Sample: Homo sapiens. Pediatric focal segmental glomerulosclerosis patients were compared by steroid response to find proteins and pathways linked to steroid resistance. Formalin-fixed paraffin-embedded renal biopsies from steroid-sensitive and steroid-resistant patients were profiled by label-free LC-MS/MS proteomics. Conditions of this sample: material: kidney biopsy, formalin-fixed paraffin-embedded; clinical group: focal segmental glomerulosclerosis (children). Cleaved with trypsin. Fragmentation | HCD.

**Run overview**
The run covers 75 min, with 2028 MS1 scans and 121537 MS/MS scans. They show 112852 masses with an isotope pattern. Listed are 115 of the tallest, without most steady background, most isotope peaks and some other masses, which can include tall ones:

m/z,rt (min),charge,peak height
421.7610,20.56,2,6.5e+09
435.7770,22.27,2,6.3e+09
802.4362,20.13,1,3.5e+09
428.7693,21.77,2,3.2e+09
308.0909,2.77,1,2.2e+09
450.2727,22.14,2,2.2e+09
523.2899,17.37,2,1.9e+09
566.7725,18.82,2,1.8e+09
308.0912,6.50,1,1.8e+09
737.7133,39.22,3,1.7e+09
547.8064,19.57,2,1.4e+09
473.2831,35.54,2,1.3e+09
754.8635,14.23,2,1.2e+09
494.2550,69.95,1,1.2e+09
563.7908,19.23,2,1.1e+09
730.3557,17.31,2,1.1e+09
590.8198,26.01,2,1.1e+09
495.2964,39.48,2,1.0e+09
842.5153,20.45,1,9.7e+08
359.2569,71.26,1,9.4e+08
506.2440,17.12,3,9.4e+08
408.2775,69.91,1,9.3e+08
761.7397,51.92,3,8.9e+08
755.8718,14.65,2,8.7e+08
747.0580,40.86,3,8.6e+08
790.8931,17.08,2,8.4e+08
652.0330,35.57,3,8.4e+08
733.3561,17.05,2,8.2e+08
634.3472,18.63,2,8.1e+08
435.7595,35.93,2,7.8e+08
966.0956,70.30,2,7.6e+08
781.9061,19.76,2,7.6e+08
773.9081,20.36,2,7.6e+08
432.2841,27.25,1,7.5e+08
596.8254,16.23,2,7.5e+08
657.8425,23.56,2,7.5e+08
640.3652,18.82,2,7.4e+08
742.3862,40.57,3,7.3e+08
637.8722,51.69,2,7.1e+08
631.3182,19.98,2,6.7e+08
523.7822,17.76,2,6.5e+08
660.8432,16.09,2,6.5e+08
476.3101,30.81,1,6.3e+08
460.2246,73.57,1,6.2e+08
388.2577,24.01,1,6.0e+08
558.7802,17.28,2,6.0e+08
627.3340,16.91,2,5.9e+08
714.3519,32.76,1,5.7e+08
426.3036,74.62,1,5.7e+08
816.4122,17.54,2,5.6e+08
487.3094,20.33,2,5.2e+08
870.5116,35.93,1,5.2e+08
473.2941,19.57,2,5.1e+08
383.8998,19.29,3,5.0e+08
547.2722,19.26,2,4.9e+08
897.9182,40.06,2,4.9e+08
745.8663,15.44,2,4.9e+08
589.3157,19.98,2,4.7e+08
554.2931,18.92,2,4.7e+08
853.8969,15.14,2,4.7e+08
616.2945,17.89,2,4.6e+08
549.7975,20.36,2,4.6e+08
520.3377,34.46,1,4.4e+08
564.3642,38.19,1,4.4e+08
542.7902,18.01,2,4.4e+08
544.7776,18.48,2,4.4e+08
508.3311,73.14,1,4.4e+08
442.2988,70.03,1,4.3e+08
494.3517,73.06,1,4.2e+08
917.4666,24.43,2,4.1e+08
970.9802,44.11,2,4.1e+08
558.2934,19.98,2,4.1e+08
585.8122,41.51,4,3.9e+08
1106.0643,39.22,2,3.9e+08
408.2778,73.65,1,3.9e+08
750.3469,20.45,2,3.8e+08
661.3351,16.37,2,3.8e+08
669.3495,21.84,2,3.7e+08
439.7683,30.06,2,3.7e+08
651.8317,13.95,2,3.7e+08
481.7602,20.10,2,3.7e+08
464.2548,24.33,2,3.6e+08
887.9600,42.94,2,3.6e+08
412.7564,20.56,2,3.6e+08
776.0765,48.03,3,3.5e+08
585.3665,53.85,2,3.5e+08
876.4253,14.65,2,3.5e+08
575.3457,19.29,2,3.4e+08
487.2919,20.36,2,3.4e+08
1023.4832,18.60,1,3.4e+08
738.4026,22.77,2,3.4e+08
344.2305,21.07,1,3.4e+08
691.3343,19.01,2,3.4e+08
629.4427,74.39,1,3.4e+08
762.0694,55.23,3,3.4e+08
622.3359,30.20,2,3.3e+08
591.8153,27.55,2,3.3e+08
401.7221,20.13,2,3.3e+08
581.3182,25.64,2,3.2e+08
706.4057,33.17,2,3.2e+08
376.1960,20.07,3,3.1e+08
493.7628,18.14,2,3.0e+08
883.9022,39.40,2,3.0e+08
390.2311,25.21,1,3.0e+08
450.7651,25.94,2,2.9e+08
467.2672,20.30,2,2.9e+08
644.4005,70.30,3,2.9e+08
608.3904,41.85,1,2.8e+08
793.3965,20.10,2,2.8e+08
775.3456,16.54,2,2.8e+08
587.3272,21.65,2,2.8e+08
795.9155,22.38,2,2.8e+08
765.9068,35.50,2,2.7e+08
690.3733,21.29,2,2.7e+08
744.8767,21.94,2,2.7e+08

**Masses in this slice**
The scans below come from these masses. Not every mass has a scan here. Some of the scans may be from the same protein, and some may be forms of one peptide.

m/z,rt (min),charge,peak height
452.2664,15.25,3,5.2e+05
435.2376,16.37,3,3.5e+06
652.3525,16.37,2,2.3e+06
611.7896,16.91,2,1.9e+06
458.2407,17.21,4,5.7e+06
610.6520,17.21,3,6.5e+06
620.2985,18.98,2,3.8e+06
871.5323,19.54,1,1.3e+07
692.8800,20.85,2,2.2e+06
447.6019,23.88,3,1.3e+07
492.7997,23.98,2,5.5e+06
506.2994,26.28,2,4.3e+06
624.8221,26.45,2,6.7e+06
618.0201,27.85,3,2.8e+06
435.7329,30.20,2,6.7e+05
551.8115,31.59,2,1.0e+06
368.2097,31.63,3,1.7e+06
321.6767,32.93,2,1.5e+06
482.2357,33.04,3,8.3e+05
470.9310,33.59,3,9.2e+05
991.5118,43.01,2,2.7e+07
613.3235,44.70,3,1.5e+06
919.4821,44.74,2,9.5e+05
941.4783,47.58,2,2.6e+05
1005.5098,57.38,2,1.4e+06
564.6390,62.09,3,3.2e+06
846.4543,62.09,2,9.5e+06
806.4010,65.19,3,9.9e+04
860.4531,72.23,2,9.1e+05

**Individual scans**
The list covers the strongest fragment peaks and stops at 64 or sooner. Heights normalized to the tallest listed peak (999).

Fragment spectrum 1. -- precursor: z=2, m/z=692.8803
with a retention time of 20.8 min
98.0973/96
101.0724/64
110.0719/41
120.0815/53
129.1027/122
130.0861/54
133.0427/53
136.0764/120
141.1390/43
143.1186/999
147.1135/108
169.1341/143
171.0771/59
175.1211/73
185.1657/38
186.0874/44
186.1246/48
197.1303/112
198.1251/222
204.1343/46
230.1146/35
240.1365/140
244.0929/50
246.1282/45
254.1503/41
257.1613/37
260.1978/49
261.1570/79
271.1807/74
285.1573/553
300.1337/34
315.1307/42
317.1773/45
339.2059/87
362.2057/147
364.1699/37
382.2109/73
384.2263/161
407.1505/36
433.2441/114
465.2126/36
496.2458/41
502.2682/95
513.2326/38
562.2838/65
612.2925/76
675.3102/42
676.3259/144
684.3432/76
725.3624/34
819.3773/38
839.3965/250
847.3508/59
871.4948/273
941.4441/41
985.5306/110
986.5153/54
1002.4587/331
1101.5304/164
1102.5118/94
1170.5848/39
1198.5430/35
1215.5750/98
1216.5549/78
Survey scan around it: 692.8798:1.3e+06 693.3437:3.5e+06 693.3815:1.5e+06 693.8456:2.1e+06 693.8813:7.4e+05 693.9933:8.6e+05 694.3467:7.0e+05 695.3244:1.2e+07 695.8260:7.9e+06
Fragment ions: no ion series assigned
Call: no peptide assigned

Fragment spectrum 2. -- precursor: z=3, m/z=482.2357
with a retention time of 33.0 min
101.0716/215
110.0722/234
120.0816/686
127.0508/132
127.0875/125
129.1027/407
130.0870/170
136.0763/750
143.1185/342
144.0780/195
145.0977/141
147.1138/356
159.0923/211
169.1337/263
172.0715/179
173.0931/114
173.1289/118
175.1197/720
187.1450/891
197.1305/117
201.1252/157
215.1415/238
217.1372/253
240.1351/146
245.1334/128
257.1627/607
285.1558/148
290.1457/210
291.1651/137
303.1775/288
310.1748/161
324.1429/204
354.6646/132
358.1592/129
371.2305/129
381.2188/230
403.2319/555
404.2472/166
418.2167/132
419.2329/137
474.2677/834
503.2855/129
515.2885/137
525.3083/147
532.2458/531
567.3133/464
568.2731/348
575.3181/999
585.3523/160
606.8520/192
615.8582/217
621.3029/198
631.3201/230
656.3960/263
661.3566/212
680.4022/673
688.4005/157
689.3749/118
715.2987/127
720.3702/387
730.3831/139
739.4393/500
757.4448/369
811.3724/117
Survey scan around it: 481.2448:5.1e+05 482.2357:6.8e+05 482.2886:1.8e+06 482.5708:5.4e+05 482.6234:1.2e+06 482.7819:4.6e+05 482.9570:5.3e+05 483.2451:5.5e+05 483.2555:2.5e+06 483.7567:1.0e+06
Fragment ions: 110.0722 (imm. H), 120.0816 (imm. F), 159.0923 (imm. W), 175.1197 (y1+), 303.1775 (y3+), 324.1429 (b2+), 358.1592 (b5++), 532.2458 (y5+), 568.2731 (b4+), 631.3201 (y6+), 715.2987 (b5+), 730.3831 (y7+)
Call: HWPFM(ox)VVNDAGR, probable, 95%

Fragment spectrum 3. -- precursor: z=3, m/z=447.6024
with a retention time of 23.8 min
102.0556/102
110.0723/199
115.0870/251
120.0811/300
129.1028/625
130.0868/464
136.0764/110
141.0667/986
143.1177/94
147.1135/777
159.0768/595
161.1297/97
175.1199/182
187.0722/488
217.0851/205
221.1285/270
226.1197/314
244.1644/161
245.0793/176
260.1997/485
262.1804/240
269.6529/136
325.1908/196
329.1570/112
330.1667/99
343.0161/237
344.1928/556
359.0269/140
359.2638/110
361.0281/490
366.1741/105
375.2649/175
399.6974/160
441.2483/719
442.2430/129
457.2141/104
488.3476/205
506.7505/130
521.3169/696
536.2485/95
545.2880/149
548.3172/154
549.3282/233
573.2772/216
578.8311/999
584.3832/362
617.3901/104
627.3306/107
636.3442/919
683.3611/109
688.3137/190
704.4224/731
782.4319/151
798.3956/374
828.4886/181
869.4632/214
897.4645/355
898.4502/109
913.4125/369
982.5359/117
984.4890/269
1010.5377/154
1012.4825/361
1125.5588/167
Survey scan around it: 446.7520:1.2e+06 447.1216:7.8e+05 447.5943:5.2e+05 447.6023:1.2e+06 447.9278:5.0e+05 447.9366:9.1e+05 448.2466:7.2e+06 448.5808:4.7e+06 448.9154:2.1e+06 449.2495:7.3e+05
Fragment ions: 102.0556 (a1+), 120.0811 (imm. F), 129.1028 (y1-H2O+), 130.0868 (y1-NH3+), 147.1135 (y1+), 217.0851 (b2+), 330.1667 (b3+), 359.2638 (y3+), 982.5359 (b9+)
Call: (ac)-SSILPFTPPIVK, uncertain, 45% or DLEKALSNILPK, outside chance, 10% or other, uncertain, 45%
More than one peptide fits the precursor and some of the fragments.

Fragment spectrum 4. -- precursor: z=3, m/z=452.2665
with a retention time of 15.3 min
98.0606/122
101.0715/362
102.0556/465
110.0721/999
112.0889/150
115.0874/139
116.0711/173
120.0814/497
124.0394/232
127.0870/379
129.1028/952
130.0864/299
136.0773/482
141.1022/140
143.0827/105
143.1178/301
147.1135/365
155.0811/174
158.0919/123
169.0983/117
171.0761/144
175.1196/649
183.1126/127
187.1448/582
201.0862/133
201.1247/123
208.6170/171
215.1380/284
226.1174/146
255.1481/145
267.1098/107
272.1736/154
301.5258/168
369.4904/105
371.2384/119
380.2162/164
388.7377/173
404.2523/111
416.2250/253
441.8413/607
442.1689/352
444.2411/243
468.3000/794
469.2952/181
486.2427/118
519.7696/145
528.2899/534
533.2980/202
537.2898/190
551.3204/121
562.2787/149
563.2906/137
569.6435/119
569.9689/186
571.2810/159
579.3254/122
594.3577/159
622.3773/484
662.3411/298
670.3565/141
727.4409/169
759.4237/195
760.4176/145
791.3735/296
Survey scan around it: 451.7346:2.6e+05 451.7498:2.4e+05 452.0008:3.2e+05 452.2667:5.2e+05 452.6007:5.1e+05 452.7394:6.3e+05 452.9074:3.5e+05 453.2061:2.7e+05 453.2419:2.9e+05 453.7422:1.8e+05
Fragment ions: 101.0715 (imm. Q), 110.0721 (imm. H), 158.0919 (y1-NH3+), 175.1196 (y1+), 255.1481 (y2-NH3+), 272.1736 (y2+), 371.2384 (y3+), 380.2162 (b7++), 444.2411 (b8++), 468.3000 (y4+), 533.2980 (b10-H2O++), 551.3204 (b5+), 579.3254 (y5-NH3+), 622.3773 (b6+), 759.4237 (b7+)
Call: RPSPLAHQPVPR, secure, 99%

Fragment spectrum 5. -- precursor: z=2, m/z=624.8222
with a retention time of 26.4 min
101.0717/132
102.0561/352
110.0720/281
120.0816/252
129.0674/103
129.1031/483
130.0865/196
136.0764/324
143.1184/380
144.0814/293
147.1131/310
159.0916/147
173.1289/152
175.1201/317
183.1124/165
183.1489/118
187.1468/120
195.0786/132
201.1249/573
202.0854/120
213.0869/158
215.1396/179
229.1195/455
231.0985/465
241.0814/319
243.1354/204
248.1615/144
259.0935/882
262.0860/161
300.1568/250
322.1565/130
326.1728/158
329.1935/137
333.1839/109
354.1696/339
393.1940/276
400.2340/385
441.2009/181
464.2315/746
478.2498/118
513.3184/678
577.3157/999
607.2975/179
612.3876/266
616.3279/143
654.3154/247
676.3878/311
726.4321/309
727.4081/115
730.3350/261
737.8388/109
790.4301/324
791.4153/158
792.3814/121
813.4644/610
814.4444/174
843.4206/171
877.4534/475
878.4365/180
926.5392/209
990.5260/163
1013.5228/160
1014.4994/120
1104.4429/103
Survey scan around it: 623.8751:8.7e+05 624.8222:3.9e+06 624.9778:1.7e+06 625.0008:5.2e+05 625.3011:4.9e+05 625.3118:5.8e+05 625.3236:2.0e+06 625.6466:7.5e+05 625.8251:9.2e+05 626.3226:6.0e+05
Fragment ions: 102.0561 (a1+), 175.1201 (y1+), 231.0985 (a2+), 241.0814 (b2-H2O+), 259.0935 (b2+), 322.1565 (y2+), 329.1935 (y3-CH4SO+), 354.1696 (b3-H2O+), 393.1940 (y3+), 400.2340 (y4-CH4SO+), 441.2009 (b4-H2O+), 464.2315 (y4+), 513.3184 (y5-CH4SO+), 577.3157 (y5+), 612.3876 (y6-CH4SO+), 654.3154 (b6-H2O+), 676.3878 (y6+), 726.4321 (y7-CH4SO+), 790.4301 (y7+), 813.4644 (y8-CH4SO+), 877.4534 (y8+)
Call: EELSNVLAAM(ox)R, secure, 99%

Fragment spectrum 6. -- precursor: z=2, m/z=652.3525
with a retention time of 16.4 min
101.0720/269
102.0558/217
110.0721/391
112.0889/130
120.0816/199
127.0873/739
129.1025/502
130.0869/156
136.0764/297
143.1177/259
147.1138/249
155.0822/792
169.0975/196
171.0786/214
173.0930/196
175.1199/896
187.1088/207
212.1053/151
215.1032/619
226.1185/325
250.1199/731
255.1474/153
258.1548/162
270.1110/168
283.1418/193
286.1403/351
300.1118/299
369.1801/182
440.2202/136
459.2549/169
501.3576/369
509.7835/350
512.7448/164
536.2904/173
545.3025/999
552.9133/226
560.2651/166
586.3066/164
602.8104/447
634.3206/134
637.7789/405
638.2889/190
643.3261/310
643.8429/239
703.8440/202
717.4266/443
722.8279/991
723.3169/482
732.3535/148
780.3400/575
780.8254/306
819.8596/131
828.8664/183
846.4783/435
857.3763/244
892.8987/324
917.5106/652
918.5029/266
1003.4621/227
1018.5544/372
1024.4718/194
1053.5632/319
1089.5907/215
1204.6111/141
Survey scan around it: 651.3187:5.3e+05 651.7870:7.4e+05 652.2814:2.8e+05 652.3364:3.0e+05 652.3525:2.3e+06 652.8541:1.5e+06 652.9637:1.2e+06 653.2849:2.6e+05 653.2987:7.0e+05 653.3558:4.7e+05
Fragment ions: 102.0558 (imm. E), 175.1199 (y1+), 187.1088 (a2+), 215.1032 (b2+), 286.1403 (b3+), 369.1801 (b4-H2O+), 440.2202 (b5-H2O+), 459.2549 (y8++), 501.3576 (y4+), 509.7835 (y9++), 536.2904 (y10-H2O++), 545.3025 (y10++), 602.8104 (y11++), 643.8429 (prec-NH3++), 717.4266 (y6+), 846.4783 (y7+), 917.5106 (y8+), 1018.5544 (y9+), 1089.5907 (y10+), 1204.6111 (y11+)
Call: VDATAETDLAK(me)R, probable, 85% or other, outside chance, 15%

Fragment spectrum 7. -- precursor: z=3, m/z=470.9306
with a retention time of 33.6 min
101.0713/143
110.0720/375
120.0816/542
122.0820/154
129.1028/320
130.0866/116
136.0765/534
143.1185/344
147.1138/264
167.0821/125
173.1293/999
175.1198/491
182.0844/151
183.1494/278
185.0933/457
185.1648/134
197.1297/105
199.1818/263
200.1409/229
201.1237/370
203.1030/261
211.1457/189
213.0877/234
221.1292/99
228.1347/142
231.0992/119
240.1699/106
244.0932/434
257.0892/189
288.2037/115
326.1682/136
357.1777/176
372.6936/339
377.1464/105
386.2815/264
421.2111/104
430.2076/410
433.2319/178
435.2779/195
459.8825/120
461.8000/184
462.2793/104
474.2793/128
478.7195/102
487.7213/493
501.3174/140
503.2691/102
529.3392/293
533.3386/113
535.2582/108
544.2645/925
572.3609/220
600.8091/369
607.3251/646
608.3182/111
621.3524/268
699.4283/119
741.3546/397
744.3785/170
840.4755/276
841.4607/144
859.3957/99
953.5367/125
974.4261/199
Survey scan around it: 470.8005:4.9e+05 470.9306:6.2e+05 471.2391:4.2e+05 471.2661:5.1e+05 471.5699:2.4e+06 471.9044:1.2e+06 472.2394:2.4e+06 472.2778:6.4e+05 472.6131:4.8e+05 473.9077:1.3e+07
Fragment ions: 120.0816 (imm. F), 129.1028 (y1-H2O+), 130.0866 (y1-NH3+), 136.0765 (imm. Y), 147.1138 (y1+), 203.1030 (a2+), 213.0877 (b2-H2O+), 231.0992 (b2+), 386.2815 (y3+), 533.3386 (y4+), 840.4755 (y7+), 953.5367 (y8+)
Call: TENLLGSYFPK(me)K, favoured, 70% or other, outside chance, 30%

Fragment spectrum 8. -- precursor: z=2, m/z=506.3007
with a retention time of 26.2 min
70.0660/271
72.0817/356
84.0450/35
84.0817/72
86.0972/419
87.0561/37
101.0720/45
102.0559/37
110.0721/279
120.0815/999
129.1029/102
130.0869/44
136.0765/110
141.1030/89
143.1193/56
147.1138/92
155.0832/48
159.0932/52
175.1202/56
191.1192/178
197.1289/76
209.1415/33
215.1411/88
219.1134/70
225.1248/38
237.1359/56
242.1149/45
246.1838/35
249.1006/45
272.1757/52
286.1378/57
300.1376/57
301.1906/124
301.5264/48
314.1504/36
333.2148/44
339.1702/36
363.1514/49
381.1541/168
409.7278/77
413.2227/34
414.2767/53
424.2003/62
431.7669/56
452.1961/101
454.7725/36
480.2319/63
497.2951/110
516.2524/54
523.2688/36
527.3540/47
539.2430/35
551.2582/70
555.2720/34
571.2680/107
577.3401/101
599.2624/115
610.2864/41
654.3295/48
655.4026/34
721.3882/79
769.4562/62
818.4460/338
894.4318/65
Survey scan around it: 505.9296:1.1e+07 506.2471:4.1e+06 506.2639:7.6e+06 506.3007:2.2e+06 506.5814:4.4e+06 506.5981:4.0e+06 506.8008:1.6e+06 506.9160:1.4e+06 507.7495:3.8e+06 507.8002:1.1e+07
Fragment ions: 70.0660 (imm. P), 84.0450 (imm. E-H2O), 84.0817 (imm. K-NH3), 86.0972 (imm. L/I), 87.0561 (imm. N), 101.0720 (imm. Q), 102.0559 (a1+), 129.1029 (y1-H2O+), 130.0869 (y1-NH3+), 147.1138 (y1+), 215.1411 (a2+), 225.1248 (b2-H2O+), 301.1906 (y3+), 339.1702 (b3-H2O+), 414.2767 (y4+), 497.2951 (prec-H2O++), 527.3540 (y5+), 655.4026 (y6+), 769.4562 (y7+)
Call: ELNQLLGPK, secure, 99%

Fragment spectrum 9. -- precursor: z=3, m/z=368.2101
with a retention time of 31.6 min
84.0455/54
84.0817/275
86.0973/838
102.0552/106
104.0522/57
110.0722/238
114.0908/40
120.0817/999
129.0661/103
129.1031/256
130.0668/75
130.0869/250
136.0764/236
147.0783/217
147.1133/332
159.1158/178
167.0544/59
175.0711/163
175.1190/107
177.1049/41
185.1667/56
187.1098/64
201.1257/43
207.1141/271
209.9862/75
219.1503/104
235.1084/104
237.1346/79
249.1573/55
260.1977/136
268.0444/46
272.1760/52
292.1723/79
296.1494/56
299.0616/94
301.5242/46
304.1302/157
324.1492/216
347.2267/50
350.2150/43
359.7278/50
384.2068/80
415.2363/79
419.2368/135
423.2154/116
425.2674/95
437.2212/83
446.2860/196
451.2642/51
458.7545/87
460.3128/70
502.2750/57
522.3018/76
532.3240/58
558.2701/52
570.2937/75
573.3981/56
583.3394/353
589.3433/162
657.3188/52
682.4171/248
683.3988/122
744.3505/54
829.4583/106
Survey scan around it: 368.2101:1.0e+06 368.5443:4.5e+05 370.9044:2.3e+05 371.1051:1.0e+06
Fragment ions: 84.0817 (imm. K-NH3), 86.0973 (imm. L/I), 110.0722 (imm. H), 120.0817 (imm. F), 129.1031 (y1-H2O+), 130.0869 (y1-NH3+), 147.0783 (int. SS-CO), 147.1133 (y1+), 159.1158 (a2+), 175.0711 (int. SS), 187.1098 (b2+), 207.1141 (int. SF-CO), 235.1084 (int. SF), 237.1346 (int. VH), 260.1977 (y2+), 292.1723 (y4++), 296.1494 (int. HW-CO), 324.1492 (int. HW), 384.2068 (int. FVH), 415.2363 (y6++), 423.2154 (int. VHW), 458.7545 (y7++), 502.2750 (y8++), 583.3394 (y4+), 682.4171 (y5+), 829.4583 (y6+)
Call: VSSFVHWIK, secure, 99%

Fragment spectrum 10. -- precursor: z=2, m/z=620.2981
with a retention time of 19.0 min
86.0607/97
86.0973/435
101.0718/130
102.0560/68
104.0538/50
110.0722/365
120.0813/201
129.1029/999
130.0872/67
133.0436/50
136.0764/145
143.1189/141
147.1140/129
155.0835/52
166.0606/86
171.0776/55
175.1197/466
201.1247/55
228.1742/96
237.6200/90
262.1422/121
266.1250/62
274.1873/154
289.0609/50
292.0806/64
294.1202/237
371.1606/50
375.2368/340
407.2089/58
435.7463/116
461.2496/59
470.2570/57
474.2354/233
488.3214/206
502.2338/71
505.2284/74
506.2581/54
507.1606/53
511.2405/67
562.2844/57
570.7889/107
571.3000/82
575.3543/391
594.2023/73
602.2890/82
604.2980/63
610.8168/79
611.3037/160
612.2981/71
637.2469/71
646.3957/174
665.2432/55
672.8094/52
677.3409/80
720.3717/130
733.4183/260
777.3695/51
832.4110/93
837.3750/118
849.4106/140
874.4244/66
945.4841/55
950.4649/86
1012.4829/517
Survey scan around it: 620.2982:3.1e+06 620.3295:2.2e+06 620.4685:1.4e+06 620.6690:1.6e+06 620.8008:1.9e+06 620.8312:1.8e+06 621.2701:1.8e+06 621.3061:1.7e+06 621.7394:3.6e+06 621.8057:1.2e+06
Fragment ions: 86.0973 (imm. L/I), 110.0722 (imm. H), 120.0813 (imm. F), 175.1197 (y1+), 274.1873 (y2+), 375.2368 (y3+), 435.7463 (y8++), 488.3214 (y4+), 502.2338 (y9-H2O++), 507.1606 (b4+), 511.2405 (y9++), 575.3543 (y5+), 594.2023 (b5+), 637.2469 (a6+), 646.3957 (y6+), 665.2432 (b6+), 733.4183 (y7+)
Call: FAC(triox)HSASLTVR, probable, 90%

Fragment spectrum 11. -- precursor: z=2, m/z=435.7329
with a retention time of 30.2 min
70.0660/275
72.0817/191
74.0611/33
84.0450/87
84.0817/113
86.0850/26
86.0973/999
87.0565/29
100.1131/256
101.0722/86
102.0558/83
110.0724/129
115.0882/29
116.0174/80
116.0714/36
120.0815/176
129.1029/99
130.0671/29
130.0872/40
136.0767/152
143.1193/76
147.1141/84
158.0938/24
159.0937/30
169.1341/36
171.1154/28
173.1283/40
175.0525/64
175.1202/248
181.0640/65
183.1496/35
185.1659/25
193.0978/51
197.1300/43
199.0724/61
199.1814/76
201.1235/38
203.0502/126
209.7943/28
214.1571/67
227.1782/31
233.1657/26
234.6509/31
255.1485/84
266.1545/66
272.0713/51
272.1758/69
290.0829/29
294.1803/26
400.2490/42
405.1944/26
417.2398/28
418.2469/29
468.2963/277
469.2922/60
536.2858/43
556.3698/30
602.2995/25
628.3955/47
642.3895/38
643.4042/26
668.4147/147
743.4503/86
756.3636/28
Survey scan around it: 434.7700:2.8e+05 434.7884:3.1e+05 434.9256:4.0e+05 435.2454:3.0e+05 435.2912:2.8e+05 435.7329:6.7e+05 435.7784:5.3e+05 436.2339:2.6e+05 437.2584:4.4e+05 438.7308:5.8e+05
Fragment ions: 70.0660 (imm. P), 72.0817 (imm. V), 86.0973 (imm. L/I), 158.0938 (y1-NH3+), 169.1341 (int. PV-CO), 173.1283 (int. SL-CO), 175.0525 (a1+), 175.1202 (y1+), 197.1300 (int. PV), 201.1235 (int. SL), 203.0502 (b1+), 234.6509 (y4++), 255.1485 (y2-NH3+), 272.0713 (b2-H2O+), 272.1758 (y2+), 290.0829 (b2+), 468.2963 (y4+), 668.4147 (y6+)
Call: (ac)-C(cam)SLPVPR, secure, 99%

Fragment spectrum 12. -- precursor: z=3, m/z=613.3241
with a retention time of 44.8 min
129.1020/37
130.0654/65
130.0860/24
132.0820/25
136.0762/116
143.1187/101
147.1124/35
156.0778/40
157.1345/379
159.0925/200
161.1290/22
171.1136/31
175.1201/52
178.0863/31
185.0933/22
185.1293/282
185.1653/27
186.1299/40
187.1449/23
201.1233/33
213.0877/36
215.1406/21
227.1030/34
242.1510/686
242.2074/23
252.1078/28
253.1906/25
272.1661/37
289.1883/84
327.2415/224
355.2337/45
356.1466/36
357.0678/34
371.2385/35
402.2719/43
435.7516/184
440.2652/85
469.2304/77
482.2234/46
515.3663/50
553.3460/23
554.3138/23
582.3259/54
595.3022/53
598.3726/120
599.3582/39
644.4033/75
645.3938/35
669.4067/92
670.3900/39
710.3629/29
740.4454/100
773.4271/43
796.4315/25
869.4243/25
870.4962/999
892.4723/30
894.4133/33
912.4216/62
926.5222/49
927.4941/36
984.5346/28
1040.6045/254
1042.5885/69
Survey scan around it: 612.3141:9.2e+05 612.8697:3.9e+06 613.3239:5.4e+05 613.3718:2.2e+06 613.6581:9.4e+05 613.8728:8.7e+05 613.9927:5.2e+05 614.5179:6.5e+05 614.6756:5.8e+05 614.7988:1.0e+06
Fragment ions: 159.0925 (imm. W), 175.1201 (y1+), 252.1078 (b2+), 482.2234 (b4+), 595.3022 (b5+), 598.3726 (y5+), 669.4067 (y6+), 740.4454 (y7+), 894.4133 (b8-H2O+), 912.4216 (b8+), 926.5222 (y8+)
Call: HNVMISTEWAAPNVLR, probable, 90%

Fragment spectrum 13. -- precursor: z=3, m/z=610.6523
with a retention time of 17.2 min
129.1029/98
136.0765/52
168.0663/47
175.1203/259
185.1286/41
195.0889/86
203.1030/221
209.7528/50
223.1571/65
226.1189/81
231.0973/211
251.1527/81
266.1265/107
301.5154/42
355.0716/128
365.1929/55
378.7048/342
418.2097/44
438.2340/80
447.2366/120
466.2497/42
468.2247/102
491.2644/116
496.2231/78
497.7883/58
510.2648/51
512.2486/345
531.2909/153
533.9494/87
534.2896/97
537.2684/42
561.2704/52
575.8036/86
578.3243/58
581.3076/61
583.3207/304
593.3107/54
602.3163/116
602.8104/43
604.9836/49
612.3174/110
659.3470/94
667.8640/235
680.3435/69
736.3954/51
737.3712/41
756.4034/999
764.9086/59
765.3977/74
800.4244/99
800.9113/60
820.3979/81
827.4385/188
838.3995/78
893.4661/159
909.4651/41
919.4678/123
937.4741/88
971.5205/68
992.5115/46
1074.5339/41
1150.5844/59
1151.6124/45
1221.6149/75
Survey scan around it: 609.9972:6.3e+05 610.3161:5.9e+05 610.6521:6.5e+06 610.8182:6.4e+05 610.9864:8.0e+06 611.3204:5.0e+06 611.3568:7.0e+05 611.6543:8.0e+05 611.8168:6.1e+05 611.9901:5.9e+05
Fragment ions: 175.1203 (y1+), 185.1286 (int. LA), 195.0889 (int. GH), 203.1030 (a2+), 223.1571 (int. HL-CO), 226.1189 (int. PQ), 231.0973 (b2+), 251.1527 (int. HL), 266.1265 (int. AGH), 378.7048 (y6++), 418.2097 (y3+), 438.2340 (y7-H2O++), 447.2366 (y7++), 468.2247 (a5+), 496.2231 (b5+), 531.2909 (y4+), 533.9494 (y15+++), 575.8036 (y10++), 602.3163 (y11-H2O++), 602.8104 (y11-NH3++), 659.3470 (y5+), 667.8640 (y12++), 680.3435 (b7+), 736.3954 (y13++), 737.3712 (b8+), 756.4034 (y6+), 764.9086 (y14++), 800.4244 (y15++), 820.3979 (b9-H2O+), 838.3995 (b9+), 893.4661 (y7+), 919.4678 (b10-H2O+), 937.4741 (b10+), 992.5115 (y8+), 1074.5339 (b11+), 1150.5844 (y10+), 1221.6149 (y11+)
Call: TEAGHLAGTVHPQLQDR, secure, 99%

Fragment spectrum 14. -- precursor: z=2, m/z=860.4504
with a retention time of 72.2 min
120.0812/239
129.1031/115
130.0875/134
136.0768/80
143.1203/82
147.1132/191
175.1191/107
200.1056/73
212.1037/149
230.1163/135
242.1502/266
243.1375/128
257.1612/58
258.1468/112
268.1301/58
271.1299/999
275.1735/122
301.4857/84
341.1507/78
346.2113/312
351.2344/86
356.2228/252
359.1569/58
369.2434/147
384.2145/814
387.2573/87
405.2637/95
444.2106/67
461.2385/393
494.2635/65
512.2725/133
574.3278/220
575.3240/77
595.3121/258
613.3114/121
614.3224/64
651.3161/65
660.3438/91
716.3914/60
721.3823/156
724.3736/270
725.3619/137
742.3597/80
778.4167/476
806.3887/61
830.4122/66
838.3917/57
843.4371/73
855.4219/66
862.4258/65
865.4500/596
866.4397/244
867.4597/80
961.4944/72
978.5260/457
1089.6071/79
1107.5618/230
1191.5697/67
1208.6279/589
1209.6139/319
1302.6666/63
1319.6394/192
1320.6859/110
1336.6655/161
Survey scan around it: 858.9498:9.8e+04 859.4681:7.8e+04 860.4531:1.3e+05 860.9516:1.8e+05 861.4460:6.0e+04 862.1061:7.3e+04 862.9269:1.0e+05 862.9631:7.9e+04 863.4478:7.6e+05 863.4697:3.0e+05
Fragment ions: 120.0812 (imm. F), 129.1031 (y1-H2O+), 130.0875 (y1-NH3+), 147.1132 (y1+), 200.1056 (int. AQ), 212.1037 (int. QT-H2O), 230.1163 (int. QT), 242.1502 (int. LQ), 243.1375 (a2+), 257.1612 (y2-H2O+), 258.1468 (y2-NH3+), 271.1299 (b2+), 275.1735 (y2+), 346.2113 (y3+), 356.2228 (a3+), 359.1569 (int. QTE), 384.2145 (b3+), 444.2106 (y4-NH3+), 461.2385 (y4+), 494.2635 (b4-H2O+), 512.2725 (b4+), 574.3278 (y5+), 595.3121 (b5-H2O+), 613.3114 (b5+), 716.3914 (y13-H2O++), 721.3823 (y6+), 742.3597 (b6+), 778.4167 (y7+), 865.4500 (y8+), 961.4944 (y9-NH3+), 978.5260 (y9+), 1107.5618 (y10+), 1191.5697 (y11-NH3+), 1208.6279 (y11+), 1319.6394 (y12-NH3+), 1336.6655 (y12+)
Call: (fo)-ELLQTELSGFLDAQK, probable, 90%

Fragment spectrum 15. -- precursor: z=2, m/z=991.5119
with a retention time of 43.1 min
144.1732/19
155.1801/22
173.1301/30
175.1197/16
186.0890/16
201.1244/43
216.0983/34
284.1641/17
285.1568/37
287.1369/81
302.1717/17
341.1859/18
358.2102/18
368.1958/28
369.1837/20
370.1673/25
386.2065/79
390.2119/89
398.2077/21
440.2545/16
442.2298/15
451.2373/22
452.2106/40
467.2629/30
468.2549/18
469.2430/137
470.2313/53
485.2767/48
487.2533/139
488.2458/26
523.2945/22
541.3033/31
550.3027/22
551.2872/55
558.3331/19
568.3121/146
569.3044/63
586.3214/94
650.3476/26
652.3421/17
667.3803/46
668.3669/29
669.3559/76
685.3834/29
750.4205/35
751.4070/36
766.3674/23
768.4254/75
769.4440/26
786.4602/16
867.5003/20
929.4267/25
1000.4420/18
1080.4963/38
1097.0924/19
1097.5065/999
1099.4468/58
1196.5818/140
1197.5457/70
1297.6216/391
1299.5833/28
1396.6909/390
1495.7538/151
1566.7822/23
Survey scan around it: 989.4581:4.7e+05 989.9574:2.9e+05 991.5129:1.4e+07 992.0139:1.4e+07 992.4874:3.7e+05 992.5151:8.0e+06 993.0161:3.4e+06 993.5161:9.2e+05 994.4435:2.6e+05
Fragment ions: 173.1301 (a2+), 175.1197 (y1+), 186.0890 (int. NA), 201.1244 (b2+), 216.0983 (int. TN), 284.1641 (b3-H2O+), 285.1568 (int. NAV), 287.1369 (int. TNA), 302.1717 (b3+), 386.2065 (int. VTNA), 390.2119 (y3+), 398.2077 (b4-H2O+), 469.2430 (b5-H2O+), 470.2313 (b5-NH3+), 487.2533 (b5+), 568.3121 (b6-H2O+), 586.3214 (b6+), 667.3803 (b7-H2O+), 668.3669 (b7-NH3+), 685.3834 (b7+), 768.4254 (b8-H2O+), 867.5003 (b9-H2O+), 1000.4420 (y8+), 1097.5065 (y9+), 1196.5818 (y10+), 1297.6216 (y11+), 1396.6909 (y12+), 1495.7538 (y13+), 1566.7822 (y14+)
Call: TVTNAVVTVPAYFNDSQR, secure, 99%

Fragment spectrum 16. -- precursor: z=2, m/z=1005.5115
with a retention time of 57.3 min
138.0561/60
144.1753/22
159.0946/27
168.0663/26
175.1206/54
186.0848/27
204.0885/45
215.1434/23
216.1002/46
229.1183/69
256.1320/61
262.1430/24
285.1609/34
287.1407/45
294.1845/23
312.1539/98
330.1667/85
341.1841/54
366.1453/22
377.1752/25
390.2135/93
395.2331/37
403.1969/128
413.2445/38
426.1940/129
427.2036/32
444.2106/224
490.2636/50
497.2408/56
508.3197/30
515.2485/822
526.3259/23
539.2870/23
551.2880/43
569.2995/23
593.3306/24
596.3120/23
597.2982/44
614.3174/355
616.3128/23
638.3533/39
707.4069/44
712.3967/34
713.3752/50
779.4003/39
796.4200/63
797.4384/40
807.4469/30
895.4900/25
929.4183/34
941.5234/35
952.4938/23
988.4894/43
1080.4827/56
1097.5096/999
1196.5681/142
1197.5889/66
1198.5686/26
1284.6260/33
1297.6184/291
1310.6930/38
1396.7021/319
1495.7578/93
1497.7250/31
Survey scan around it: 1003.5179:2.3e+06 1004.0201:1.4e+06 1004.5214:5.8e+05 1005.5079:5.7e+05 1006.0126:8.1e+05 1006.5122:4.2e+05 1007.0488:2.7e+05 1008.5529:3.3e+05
Relative to scan 15, this peptide measures about 28.00 Da heavier. The peaks in common include that scan's y1+, y3+, y9+, y10+, y11+, y12+ and y13+. Moved by the same mass: scan 15's b2+ to 229.1183, b3+ to 330.1667, b5+ to 515.2485, b6+ to 614.3174, b7+ to 713.3752.
Fragment ions: 175.1206 (y1+), 216.1002 (int. TN), 229.1183 (b2+), 312.1539 (b3-H2O+), 330.1667 (b3+), 390.2135 (y3+), 426.1940 (b4-H2O+), 444.2106 (b4+), 497.2408 (b5-H2O+), 515.2485 (b5+), 596.3120 (b6-H2O+), 597.2982 (b6-NH3+), 614.3174 (b6+), 713.3752 (b7+), 796.4200 (b8-H2O+), 895.4900 (b9-H2O+), 929.4183 (y7+), 1080.4827 (y9-NH3+), 1097.5096 (y9+), 1196.5681 (y10+), 1297.6184 (y11+), 1396.7021 (y12+), 1495.7578 (y13+)
Call: (fo)-TVTNAVVTVPAYFNDSQR, probable, 90%

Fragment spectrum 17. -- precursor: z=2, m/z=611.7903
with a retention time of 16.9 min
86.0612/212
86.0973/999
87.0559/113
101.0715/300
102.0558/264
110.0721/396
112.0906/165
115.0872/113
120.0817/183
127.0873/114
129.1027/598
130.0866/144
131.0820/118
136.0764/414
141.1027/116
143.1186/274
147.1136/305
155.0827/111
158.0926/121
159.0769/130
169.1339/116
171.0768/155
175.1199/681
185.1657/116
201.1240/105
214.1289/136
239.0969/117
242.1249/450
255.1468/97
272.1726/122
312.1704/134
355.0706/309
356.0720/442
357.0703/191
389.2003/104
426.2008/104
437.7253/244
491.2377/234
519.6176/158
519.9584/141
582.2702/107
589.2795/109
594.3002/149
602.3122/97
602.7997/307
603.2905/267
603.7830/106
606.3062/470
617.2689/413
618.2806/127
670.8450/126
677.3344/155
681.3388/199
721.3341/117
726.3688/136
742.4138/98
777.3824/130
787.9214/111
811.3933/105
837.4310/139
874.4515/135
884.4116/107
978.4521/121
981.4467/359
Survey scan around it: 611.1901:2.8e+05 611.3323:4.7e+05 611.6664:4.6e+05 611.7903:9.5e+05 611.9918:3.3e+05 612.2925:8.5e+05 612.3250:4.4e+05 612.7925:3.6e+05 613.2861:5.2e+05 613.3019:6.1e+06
Fragment ions: 87.0559 (imm. N), 136.0764 (imm. Y), 158.0926 (y1-NH3+), 175.1199 (y1+), 214.1289 (a2+), 242.1249 (b2+), 255.1468 (y2-NH3+), 272.1726 (y2+), 312.1704 (y3-NH3+), 589.2795 (y5-NH3+), 606.3062 (y5+), 617.2689 (b5+), 721.3341 (y6+), 981.4467 (y8+)
Call: (fo)-GRPYDYNGPR, probable, 85% or other, outside chance, 15%

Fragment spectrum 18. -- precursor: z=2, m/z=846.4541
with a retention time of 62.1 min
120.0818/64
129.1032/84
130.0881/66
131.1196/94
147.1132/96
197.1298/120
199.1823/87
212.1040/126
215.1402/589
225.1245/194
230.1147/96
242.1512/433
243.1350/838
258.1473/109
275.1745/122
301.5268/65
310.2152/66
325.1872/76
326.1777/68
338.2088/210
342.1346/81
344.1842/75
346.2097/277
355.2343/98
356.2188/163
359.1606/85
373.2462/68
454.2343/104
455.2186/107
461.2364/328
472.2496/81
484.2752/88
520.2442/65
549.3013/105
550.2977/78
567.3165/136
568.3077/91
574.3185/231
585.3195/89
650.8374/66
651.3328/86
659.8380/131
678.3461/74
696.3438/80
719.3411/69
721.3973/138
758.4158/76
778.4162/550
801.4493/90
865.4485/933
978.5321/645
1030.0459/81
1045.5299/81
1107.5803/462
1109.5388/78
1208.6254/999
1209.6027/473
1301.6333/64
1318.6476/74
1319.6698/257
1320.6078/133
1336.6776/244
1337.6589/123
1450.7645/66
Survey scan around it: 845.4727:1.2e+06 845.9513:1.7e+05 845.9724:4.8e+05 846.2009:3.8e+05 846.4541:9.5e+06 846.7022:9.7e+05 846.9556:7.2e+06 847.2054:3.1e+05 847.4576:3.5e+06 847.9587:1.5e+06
Against scan 14, the neutral mass is about 27.99 Da lighter. Recurring here: scan 14's y5+, y6+, y7+, y8+, y9+, y10+, y11+ and y12+. Shifted by that mass: that scan's b2+ to 243.1350, b3+ to 356.2188, b4+ to 484.2752, b5+ to 585.3195.
Fragment ions: 120.0818 (imm. F), 129.1032 (y1-H2O+), 130.0881 (y1-NH3+), 147.1132 (y1+), 212.1040 (int. QT-H2O), 215.1402 (a2+), 225.1245 (b2-H2O+), 230.1147 (int. QT), 242.1512 (int. LQ), 243.1350 (b2+), 258.1473 (y2-NH3+), 275.1745 (y2+), 338.2088 (b3-H2O+), 344.1842 (int. TEL), 346.2097 (y3+), 355.2343 (int. LLQ), 356.2188 (b3+), 359.1606 (int. QTE), 461.2364 (y4+), 484.2752 (b4+), 567.3165 (b5-H2O+), 568.3077 (b5-NH3+), 574.3185 (y5+), 585.3195 (b5+), 659.8380 (y12-H2O++), 696.3438 (b6-H2O+), 721.3973 (y6+), 778.4162 (y7+), 865.4485 (y8+), 978.5321 (y9+), 1107.5803 (y10+), 1208.6254 (y11+), 1318.6476 (y12-H2O+), 1319.6698 (y12-NH3+), 1336.6776 (y12+)
Call: ELLQTELSGFLDAQK, secure, 99%

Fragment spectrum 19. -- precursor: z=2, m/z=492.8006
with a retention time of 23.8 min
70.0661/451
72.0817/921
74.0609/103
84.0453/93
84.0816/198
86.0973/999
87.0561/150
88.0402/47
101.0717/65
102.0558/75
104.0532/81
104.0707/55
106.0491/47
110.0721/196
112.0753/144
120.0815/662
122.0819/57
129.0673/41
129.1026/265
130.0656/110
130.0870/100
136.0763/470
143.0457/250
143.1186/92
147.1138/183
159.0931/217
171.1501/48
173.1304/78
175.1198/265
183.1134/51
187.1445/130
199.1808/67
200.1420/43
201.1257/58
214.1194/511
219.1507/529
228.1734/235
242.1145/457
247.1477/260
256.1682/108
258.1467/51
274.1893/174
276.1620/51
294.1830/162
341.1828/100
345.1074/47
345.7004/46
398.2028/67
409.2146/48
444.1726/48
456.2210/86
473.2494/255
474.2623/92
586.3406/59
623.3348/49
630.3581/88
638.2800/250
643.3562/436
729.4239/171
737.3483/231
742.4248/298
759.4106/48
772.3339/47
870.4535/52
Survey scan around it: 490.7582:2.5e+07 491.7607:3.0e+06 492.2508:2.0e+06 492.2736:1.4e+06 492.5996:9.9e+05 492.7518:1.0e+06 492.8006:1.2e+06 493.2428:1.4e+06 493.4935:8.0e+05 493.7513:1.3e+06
Fragment ions: no ion series assigned
Call: no peptide assigned

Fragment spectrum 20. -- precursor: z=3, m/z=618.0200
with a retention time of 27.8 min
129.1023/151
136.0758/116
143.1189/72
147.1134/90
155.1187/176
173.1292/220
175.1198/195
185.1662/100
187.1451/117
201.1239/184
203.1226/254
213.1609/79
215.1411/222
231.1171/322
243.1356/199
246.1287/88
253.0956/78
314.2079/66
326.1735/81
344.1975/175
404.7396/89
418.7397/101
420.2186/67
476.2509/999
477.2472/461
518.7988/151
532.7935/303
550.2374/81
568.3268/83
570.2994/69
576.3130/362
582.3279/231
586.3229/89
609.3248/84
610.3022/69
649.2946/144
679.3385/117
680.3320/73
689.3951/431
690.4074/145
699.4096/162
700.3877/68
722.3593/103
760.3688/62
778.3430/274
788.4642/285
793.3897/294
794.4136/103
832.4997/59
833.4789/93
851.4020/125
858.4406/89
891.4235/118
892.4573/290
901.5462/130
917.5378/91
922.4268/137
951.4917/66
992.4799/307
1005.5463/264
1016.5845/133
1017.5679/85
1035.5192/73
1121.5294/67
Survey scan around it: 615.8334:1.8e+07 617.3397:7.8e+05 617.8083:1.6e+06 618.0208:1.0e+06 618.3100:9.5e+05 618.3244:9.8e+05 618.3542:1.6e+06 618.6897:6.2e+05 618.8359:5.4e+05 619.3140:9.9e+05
Fragment ions: no ion series assigned
Call: unknown

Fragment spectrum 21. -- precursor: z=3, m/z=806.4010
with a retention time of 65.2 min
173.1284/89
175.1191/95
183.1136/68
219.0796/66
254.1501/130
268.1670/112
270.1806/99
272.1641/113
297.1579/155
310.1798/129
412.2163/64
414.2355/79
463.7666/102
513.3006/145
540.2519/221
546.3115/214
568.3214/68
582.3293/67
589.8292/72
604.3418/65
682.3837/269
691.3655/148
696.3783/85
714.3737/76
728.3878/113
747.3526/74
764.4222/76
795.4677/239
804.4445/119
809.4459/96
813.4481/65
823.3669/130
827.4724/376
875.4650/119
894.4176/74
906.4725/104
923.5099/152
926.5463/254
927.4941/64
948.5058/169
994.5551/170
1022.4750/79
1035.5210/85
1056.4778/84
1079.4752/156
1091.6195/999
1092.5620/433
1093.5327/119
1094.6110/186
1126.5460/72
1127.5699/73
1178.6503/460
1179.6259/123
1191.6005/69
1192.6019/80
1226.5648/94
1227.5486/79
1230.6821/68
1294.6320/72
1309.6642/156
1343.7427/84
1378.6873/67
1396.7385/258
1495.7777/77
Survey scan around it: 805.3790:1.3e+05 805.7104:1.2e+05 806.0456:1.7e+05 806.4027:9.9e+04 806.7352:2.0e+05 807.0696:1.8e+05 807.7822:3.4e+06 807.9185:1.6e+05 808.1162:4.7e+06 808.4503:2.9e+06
Fragment ions: 175.1191 (y1+), 540.2519 (b4+), 604.3418 (y5+), 691.3655 (y6+), 804.4445 (y7+), 823.3669 (b7+), 894.4176 (b8+), 1022.4750 (b9+), 1035.5210 (y9+), 1079.4752 (b10+), 1092.5620 (y10+), 1191.6005 (y11+), 1192.6019 (y11+ iso1), 1226.5648 (b11+), 1378.6873 (y13-NH3+)
Call: (fo)-FLHNPDAAQGFVGC(cam)ALSSTIQR, uncertain, 60% or other, uncertain, 40%

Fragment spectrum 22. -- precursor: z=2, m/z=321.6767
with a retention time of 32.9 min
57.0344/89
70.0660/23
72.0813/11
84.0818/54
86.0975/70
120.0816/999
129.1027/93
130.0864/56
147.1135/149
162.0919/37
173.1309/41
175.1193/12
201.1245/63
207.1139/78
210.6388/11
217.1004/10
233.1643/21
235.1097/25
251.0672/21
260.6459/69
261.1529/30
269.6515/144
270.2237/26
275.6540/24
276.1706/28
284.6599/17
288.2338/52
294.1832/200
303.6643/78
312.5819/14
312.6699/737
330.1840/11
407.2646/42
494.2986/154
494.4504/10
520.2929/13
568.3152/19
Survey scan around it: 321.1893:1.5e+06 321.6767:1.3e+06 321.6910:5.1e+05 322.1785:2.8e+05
Fragment ions: no ion series assigned
Call: no peptide assigned

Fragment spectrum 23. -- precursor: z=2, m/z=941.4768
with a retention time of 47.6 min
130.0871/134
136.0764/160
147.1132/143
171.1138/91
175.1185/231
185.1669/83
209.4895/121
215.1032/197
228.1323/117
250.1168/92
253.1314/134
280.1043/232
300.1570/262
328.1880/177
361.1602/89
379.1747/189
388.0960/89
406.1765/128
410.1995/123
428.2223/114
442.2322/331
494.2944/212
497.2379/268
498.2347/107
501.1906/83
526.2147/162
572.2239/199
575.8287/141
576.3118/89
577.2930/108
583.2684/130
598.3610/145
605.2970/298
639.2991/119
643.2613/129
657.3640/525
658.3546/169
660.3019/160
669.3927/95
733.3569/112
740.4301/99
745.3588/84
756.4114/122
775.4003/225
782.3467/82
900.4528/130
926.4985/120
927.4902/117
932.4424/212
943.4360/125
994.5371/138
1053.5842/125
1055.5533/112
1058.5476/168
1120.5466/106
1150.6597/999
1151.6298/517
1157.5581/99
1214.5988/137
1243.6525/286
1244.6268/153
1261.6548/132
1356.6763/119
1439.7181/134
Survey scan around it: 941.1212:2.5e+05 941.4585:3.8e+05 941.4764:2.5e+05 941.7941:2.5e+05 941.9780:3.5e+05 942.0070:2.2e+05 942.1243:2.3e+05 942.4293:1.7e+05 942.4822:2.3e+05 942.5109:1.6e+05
Relative to scan 12, this peptide measures about 43.99 Da heavier. Shared peaks include that scan's y1+, y5+, y6+ and y7+. Moved by the same mass: scan 12's b4+ to 526.2147, b5+ to 639.2991.
Fragment ions: 175.1185 (y1+), 280.1043 (b2+), 361.1602 (b3-H2O+), 379.1747 (b3+), 526.2147 (b4+), 598.3610 (y5+), 639.2991 (b5+), 669.3927 (y6+), 740.4301 (y7+), 1055.5533 (y9+), 1243.6525 (y11+)
Call: (fo)-HNVM(ox)ISTEWAAPNVLR, favoured, 80% or other, outside chance, 20%

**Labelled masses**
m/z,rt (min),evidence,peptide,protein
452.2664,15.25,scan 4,RPSPLAHQPVPR,KIF13B
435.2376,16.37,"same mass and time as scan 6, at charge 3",VDATAETDLAK(me)R,PDIA4
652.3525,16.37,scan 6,VDATAETDLAK(me)R,PDIA4
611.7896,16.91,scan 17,(fo)-GRPYDYNGPR,PDIA4
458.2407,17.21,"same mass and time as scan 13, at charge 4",TEAGHLAGTVHPQLQDR,ACY3
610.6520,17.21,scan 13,TEAGHLAGTVHPQLQDR,ACY3
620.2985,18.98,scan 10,FAC(triox)HSASLTVR,NONO
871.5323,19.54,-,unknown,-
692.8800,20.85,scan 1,unknown,-
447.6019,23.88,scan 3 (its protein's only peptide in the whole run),(ac)-SSILPFTPPIVK (only a guess),"SMAD3, if the peptide is right (rests on one peptide)"
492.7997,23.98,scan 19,unknown,-
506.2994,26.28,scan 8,ELNQLLGPK,ACY3
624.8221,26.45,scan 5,EELSNVLAAM(ox)R,RPL36
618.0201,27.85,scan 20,unknown,-
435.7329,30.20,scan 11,(ac)-C(cam)SLPVPR,ACY3
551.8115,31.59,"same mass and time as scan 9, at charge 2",VSSFVHWIK,GZMB
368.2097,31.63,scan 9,VSSFVHWIK,GZMB
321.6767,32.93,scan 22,unknown,-
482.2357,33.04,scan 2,HWPFM(ox)VVNDAGR,HSPA8
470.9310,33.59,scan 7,TENLLGSYFPK(me)K (uncertain),"PSME1, if the peptide is right"
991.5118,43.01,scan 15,TVTNAVVTVPAYFNDSQR,HSPA8
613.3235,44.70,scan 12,HNVMISTEWAAPNVLR,SELENBP1
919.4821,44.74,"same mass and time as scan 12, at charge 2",HNVMISTEWAAPNVLR,SELENBP1
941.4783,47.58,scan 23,(fo)-HNVM(ox)ISTEWAAPNVLR (uncertain),"SELENBP1, if the peptide is right"
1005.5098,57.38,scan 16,(fo)-TVTNAVVTVPAYFNDSQR,HSPA8
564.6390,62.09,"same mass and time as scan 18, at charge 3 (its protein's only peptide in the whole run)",ELLQTELSGFLDAQK,S100A1 (rests on one peptide)
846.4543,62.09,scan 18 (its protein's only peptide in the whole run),ELLQTELSGFLDAQK,S100A1 (rests on one peptide)
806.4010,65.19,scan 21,(fo)-FLHNPDAAQGFVGC(cam)ALSSTIQR (uncertain),"SELENBP1, if the peptide is right"
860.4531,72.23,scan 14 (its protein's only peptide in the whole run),(fo)-ELLQTELSGFLDAQK,S100A1 (rests on one peptide)

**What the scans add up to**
- Scans 2, 15 and 16: 2 peptides of Heat shock cognate 71 kDa protein (HSPA8, P11142). These scans cover residues 89-100 and 138-155 of its 646 residues.
- Scans 6 and 17: 2 peptides of Protein disulfide-isomerase A4 (PDIA4, P13667). These scans cover residues 235-246 and 261-270 of its 645 residues.
- Scans 8, 11 and 13: 3 peptides of N-acyl-aromatic-L-amino acid amidohydrolase (carboxylate-forming) (ACY3, Q96HD9). These scans cover residues 2-8, 95-103 and 234-250 of its 319 residues.